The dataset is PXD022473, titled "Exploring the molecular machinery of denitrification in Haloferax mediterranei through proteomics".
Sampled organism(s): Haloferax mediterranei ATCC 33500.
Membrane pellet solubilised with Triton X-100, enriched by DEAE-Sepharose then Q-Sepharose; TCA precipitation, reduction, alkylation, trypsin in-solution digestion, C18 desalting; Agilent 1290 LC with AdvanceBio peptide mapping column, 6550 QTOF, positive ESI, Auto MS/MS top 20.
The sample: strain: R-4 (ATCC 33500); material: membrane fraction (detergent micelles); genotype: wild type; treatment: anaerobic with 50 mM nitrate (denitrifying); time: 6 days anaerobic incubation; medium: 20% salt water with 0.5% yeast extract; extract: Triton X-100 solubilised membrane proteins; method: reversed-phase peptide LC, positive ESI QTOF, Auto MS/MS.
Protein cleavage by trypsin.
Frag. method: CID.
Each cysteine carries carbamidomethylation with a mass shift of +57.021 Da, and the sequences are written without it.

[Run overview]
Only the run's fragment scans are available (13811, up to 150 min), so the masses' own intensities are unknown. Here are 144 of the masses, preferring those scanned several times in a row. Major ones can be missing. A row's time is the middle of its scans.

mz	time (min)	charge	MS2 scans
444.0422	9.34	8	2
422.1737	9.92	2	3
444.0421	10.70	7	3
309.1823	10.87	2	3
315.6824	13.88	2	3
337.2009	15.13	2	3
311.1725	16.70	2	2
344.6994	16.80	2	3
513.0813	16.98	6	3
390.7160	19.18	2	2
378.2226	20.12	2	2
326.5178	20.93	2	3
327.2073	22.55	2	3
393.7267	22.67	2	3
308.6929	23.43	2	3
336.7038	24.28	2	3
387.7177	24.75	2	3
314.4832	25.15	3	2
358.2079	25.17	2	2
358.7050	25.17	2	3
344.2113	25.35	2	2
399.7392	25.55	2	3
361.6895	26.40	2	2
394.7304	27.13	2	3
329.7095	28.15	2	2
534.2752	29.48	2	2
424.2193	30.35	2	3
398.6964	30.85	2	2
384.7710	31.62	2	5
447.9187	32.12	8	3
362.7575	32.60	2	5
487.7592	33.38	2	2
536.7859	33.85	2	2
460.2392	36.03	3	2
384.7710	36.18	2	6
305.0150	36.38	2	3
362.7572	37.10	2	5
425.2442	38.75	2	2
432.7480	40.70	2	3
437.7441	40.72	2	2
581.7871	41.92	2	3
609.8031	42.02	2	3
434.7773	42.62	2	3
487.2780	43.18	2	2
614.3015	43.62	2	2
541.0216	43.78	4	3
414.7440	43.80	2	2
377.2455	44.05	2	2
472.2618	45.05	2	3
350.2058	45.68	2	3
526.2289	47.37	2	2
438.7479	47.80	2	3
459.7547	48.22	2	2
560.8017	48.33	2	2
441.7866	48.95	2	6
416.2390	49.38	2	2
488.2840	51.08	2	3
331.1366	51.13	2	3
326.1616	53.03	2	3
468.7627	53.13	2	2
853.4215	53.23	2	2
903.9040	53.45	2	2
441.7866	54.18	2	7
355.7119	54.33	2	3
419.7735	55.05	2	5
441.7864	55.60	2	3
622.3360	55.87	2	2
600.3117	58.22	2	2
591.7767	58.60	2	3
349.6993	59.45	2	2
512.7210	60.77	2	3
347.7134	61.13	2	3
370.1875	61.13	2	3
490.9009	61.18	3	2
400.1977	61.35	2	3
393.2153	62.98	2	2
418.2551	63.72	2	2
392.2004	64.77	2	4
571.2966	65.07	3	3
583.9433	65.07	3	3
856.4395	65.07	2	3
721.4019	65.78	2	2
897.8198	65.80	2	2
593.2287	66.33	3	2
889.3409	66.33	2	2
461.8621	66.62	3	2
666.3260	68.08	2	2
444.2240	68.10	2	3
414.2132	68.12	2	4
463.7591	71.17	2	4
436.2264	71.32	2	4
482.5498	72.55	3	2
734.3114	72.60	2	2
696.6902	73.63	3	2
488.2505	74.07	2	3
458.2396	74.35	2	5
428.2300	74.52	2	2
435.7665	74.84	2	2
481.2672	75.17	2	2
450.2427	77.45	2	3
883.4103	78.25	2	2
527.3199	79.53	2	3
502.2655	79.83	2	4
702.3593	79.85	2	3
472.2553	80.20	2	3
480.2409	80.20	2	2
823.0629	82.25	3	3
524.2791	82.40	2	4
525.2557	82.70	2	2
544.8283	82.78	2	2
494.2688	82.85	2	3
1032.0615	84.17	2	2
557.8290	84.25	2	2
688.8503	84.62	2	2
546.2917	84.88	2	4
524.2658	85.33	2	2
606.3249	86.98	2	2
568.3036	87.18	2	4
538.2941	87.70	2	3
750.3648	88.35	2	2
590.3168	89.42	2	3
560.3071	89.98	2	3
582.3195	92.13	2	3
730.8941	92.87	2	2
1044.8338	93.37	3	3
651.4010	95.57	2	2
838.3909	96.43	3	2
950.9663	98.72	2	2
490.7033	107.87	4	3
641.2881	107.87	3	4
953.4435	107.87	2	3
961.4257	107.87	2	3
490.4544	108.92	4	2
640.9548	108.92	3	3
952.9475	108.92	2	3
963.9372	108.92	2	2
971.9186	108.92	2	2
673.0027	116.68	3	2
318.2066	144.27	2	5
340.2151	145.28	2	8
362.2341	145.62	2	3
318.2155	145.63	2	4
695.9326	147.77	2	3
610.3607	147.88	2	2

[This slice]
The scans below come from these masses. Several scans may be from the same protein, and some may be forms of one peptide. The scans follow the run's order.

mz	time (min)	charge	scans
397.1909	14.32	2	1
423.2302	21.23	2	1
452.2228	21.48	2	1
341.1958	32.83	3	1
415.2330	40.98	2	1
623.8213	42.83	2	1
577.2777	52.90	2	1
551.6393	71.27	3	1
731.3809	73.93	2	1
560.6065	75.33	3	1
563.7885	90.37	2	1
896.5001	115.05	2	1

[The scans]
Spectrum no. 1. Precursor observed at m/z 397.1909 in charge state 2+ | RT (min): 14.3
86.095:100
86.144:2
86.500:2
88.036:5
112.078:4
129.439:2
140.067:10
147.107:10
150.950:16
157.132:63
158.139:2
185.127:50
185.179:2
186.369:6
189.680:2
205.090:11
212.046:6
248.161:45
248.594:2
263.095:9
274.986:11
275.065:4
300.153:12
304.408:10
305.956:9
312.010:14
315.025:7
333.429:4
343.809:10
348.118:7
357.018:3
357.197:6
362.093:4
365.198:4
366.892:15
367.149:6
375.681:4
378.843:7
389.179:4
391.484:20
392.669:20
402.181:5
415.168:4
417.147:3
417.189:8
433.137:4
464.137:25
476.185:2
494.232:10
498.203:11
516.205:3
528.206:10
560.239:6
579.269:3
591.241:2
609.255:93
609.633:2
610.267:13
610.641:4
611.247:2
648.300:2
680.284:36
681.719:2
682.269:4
Best match: LADMDTK
Confidence: 85%
Peaks accounted for:
ion	m/z
imm. L/I	86.10
a2	157.13
b2	185.13
y2	248.16
b3	300.15
int. ADMD	433.14
y4	494.23
b5-H2O	528.21
y5-H2O	591.24
y5	609.26
y6	680.28

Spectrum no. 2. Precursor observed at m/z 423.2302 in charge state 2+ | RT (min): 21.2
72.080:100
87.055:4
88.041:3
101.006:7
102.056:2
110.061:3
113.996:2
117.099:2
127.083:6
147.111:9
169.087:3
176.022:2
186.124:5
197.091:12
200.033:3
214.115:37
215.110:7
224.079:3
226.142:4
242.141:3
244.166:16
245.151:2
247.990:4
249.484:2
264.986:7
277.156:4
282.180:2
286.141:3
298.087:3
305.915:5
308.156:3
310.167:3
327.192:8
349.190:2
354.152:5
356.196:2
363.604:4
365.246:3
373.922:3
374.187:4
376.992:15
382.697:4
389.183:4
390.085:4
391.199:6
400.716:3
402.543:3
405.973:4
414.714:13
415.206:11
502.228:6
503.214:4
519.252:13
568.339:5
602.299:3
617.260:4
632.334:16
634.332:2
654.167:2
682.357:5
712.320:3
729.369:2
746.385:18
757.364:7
Best match: VNLQM[Oxidation]PK
Confidence: 99%
Peaks accounted for:
ion	m/z
imm. V	72.08
imm. N	87.06
y1	147.11
a2	186.12
b2-NH3	197.09
b2	214.12
y2	244.17
y5-NH3^2	308.16
int. LQM[Oxidation]	389.18
y3	391.20
p-NH3^2	414.71
y4-NH3	502.23
y4	519.25
y5-CH4SO	568.34
b5	602.30
y5	632.33
y6-NH3	729.37
y6	746.39

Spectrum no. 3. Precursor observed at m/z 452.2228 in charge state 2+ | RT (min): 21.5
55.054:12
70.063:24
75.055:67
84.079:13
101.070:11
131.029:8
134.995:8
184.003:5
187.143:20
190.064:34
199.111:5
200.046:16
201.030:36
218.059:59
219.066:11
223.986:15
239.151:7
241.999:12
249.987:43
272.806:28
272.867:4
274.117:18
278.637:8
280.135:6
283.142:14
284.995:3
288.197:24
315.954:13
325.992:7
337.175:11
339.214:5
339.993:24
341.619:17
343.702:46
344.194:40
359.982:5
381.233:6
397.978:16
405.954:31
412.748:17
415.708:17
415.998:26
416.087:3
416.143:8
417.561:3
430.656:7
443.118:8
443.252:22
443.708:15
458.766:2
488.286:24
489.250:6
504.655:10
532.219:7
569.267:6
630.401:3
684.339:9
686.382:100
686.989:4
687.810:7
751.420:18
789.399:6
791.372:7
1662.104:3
Best match: unassigned

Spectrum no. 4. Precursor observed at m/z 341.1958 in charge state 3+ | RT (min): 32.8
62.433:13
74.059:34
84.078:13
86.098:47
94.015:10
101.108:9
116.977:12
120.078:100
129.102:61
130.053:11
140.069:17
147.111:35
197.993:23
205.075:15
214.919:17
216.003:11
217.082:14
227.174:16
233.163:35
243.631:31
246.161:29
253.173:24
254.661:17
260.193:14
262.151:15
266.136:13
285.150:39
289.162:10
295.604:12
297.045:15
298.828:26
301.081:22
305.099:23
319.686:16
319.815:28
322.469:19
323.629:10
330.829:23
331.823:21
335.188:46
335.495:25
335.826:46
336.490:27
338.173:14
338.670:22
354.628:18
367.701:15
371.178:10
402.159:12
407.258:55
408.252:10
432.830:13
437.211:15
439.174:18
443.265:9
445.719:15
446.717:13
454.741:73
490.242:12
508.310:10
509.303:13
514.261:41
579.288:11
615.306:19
Best match: IRDETFIK
Confidence: 90%
Peaks accounted for:
ion	m/z
y1^2	74.06
imm. L/I	86.10
imm. F	120.08
y1-H2O	129.10
y1	147.11
y4^2	254.66
y2	260.19
p-H2O^3	335.19
y3	407.26
y7^2	454.74
y4	508.31
b4	514.26
b5	615.31

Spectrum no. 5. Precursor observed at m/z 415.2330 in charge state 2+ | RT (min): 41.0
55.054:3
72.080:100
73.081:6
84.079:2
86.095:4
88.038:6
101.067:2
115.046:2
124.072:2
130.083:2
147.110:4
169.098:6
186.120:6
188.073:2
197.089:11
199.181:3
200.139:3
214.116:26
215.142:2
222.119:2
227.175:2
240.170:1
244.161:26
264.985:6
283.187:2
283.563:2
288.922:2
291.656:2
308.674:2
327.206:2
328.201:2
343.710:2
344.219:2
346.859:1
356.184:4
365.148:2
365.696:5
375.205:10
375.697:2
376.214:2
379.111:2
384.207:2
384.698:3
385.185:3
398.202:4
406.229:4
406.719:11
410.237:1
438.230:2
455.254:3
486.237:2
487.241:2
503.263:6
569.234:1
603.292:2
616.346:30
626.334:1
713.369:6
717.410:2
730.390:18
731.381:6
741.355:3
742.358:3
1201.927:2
Against scan 2, the neutral mass is about 15.99 Da lighter. Shared peaks include that scan's b2, y1 and y2. Shifted by that mass: scan 2's y3 to 375.21, y4 to 503.26, y5 to 616.35, y6 to 730.39.
Best match: VNLQMPK
Confidence: 99%
Peaks accounted for:
ion	m/z
imm. V	72.08
imm. K-NH3	84.08
imm. L/I	86.10
y1-NH3	130.08
y1	147.11
a2	186.12
b2-NH3	197.09
b2	214.12
y2	244.16
y5^2	308.67
b3	327.21
y6^2	365.70
y3	375.21
p-H2O^2	406.23
p-NH3^2	406.72
b4-NH3	438.23
b4	455.25
y4-NH3	486.24
y4	503.26
y5	616.35
y6-NH3	713.37
y6	730.39

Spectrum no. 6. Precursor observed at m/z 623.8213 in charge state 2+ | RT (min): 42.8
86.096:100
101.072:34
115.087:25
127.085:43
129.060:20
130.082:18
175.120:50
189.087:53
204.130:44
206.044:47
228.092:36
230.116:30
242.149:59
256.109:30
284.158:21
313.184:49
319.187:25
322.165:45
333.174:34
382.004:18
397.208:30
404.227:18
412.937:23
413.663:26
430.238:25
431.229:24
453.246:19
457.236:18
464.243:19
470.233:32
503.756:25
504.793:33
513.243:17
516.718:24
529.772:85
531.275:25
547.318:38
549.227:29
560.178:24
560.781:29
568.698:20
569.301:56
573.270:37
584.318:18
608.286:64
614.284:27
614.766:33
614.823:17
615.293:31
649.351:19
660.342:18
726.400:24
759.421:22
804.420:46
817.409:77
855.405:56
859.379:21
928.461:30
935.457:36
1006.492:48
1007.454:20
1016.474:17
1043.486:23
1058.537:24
Best match: TSLQTFVHEGK
Confidence: 99%
Peaks accounted for:
ion	m/z
imm. L/I	86.10
b2	189.09
y2	204.13
b3-H2O	284.16
y3	333.17
b4	430.24
y8-H2O^2	464.24
y4	470.23
int. FVHE	513.24
y9^2	529.77
b5	531.28
y5	569.30
p-H2O^2	614.82
b6-H2O	660.34
y7	817.41
y8-NH3	928.46
y9	1058.54

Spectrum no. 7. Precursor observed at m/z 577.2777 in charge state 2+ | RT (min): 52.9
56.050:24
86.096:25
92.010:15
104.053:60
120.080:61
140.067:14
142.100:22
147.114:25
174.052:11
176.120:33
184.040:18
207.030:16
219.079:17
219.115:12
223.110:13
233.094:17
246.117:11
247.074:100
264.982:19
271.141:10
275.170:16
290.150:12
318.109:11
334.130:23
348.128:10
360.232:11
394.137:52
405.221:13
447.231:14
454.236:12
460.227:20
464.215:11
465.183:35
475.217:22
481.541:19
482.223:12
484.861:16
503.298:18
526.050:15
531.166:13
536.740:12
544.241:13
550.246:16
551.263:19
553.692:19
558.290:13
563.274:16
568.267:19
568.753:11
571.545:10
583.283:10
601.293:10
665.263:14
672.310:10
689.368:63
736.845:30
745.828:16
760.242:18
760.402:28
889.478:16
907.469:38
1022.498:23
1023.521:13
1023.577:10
Best match: MDFALTAEQK
Confidence: 75%
Peaks accounted for:
ion	m/z
imm. L/I	86.10
imm. M	104.05
imm. F	120.08
y1	147.11
a2	219.08
b2	247.07
y2	275.17
b3	394.14
y8^2	454.24
b4	465.18
y5-H2O	558.29
p-H2O^2	568.27
y6	689.37
y7	760.40
y8-H2O	889.48
y8	907.47
y9	1022.50

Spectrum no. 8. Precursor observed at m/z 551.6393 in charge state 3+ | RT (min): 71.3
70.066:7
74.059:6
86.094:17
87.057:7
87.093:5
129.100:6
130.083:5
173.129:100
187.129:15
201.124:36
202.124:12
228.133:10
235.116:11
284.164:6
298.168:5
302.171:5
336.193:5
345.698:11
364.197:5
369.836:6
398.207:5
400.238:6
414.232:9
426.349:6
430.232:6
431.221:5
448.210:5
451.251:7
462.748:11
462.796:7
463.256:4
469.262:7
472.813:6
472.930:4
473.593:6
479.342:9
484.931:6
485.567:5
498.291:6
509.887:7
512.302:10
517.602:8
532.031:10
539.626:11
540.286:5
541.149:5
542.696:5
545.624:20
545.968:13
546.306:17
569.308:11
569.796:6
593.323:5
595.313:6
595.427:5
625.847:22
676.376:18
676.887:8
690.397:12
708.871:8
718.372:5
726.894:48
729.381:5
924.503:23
Best match: SLTTINVPHPTVFAR
Confidence: 99%
Peaks accounted for:
ion	m/z
imm. P	70.07
imm. T	74.06
imm. L/I	86.09
a2	173.13
b2	201.12
int. IN	228.13
b3-H2O	284.16
b3	302.17
y6^2	345.70
y7^2	414.23
int. TTIN	430.23
y12^3	451.25
y8^2	462.75
b5-H2O	498.29
p-NH3^3	545.97
p-NH3^3 iso1	546.31
y10^2	569.31
y11^2	625.85
y12^2	676.38
y6	690.40
y13^2	726.89
y8	924.50

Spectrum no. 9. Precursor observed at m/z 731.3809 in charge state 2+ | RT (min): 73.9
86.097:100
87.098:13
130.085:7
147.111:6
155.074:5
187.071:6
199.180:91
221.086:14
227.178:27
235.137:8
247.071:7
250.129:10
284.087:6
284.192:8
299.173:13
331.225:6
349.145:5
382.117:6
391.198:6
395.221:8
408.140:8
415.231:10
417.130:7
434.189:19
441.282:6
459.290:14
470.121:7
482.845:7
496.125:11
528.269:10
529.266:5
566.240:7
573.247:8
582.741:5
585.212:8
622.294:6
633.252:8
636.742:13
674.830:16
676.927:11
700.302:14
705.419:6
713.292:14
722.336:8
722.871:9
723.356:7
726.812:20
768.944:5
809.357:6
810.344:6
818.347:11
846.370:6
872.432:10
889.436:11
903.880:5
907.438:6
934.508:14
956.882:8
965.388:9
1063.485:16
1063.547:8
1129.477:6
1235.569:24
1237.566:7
Best match: LLGDEGDGFVQALK
Confidence: 99%
Peaks accounted for:
ion	m/z
imm. L/I	86.10
y1-NH3	130.09
y1	147.11
int. EG	187.07
a2	199.18
b2	227.18
b3	284.19
y3	331.23
y4	459.29
b5	528.27
y13^2	674.83
b7	700.30
y6	705.42
p-NH3^2	722.87
y9	934.51
y10	1063.55
y12	1235.57

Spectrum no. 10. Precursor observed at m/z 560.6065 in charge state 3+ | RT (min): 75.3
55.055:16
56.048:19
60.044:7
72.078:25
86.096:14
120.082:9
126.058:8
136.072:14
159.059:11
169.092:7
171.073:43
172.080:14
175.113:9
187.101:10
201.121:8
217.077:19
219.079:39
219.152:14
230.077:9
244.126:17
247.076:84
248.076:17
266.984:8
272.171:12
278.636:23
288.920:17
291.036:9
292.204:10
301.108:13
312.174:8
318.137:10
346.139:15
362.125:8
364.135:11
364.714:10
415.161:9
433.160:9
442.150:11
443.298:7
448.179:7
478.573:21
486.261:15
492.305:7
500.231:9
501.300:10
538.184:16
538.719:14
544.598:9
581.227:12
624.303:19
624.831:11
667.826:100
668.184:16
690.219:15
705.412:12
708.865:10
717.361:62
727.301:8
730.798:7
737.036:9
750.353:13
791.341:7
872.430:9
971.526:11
Best match: DMVSEFVDEEVKPR
Confidence: 85%
Peaks accounted for:
ion	m/z
imm. S	60.04
imm. V	72.08
imm. F	120.08
a2	219.08
b2	247.08
y2	272.17
b3	346.14
b4-H2O	415.16
y8^2	486.26
y11^2	667.83
y12-NH3^2	708.87
y12^2	717.36
y7	872.43
y8	971.53

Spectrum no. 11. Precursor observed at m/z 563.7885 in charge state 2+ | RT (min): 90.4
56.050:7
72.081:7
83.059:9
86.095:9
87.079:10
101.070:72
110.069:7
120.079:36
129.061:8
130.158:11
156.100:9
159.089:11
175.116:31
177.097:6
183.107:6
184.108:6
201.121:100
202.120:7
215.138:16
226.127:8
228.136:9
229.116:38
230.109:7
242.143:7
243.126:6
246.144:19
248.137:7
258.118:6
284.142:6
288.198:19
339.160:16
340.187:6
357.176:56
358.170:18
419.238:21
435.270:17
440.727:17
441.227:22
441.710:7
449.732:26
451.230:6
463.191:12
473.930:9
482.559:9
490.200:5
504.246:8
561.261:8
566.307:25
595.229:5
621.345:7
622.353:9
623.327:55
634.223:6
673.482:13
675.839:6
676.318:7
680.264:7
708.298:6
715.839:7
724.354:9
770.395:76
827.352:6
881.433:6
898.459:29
Best match: DLQFGFMLR
Confidence: 99%
Peaks accounted for:
ion	m/z
imm. L/I	86.10
imm. Q	101.07
imm. F	120.08
y1	175.12
a2	201.12
b2	229.12
y2	288.20
b3-H2O	339.16
b3	357.18
y3	419.24
y7-NH3^2	441.23
y7^2	449.73
b4	504.25
b5	561.26
y4	566.31
y5	623.33
y6	770.40
y7-NH3	881.43
y7	898.46

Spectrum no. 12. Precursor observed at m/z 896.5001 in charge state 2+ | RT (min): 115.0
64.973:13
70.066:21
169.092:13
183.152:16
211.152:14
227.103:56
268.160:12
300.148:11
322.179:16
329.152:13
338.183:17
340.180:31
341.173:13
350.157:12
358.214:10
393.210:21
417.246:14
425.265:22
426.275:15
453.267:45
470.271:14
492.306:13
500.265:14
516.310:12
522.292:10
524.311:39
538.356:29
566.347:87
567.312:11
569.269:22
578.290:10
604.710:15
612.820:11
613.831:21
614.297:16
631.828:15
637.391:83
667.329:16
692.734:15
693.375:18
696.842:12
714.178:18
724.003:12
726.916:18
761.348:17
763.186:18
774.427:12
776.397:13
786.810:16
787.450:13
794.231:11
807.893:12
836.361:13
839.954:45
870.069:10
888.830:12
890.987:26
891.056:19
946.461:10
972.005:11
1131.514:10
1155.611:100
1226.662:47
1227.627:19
Best match: LPELIAPLGDWAVLER
Confidence: 90%
Peaks accounted for:
ion	m/z
imm. P	70.07
a2	183.15
int. PE	227.10
b3-H2O	322.18
b3	340.18
y3	417.25
b4	453.27
int. WAVL	470.27
y4	516.31
a5	538.36
b5	566.35
int. PLGDW	569.27
y11^2	613.83
b6	637.39
y13^2	726.92
y15^2	839.95
y10	1155.61
y11	1226.66

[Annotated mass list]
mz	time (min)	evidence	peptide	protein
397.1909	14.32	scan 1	LADMDTK	acd
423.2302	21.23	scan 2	VNLQM[Oxidation]PK	petB
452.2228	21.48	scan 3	unknown	-
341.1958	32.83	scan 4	IRDETFIK	acd
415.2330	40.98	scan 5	VNLQMPK	petB
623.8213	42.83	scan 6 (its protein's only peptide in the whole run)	TSLQTFVHEGK	DUF7847 domain-containing protein (I3RBI7) (rests on one peptide)
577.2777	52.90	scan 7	MDFALTAEQK (uncertain)	acd, if the peptide is right
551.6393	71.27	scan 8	SLTTINVPHPTVFAR	mhpC
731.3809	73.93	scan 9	LLGDEGDGFVQALK	acd
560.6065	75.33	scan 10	DMVSEFVDEEVKPR	acd
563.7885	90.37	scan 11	DLQFGFMLR	petB
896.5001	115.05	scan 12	LPELIAPLGDWAVLER	mhpC

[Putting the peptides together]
- Scans 1, 4, 9 and 10: 4 peptides of Acyl-CoA dehydrogenase (acd, I3R3Q8). These scans cover residues 14-27, 225-238, 286-292 and 308-315 of its 380 residues. Scan 7 may belong here too.
- Scans 2, 5 and 11: 2 peptides of Cytochrome B6 (petB, I3R2S4). These scans cover residues 54-60 and 124-132 of its 264 residues.
- Scans 8 and 12: 2 peptides of Alpha/beta hydrolase (mhpC, I3R7I6). These scans cover residues 136-150 and 173-188 of its 316 residues.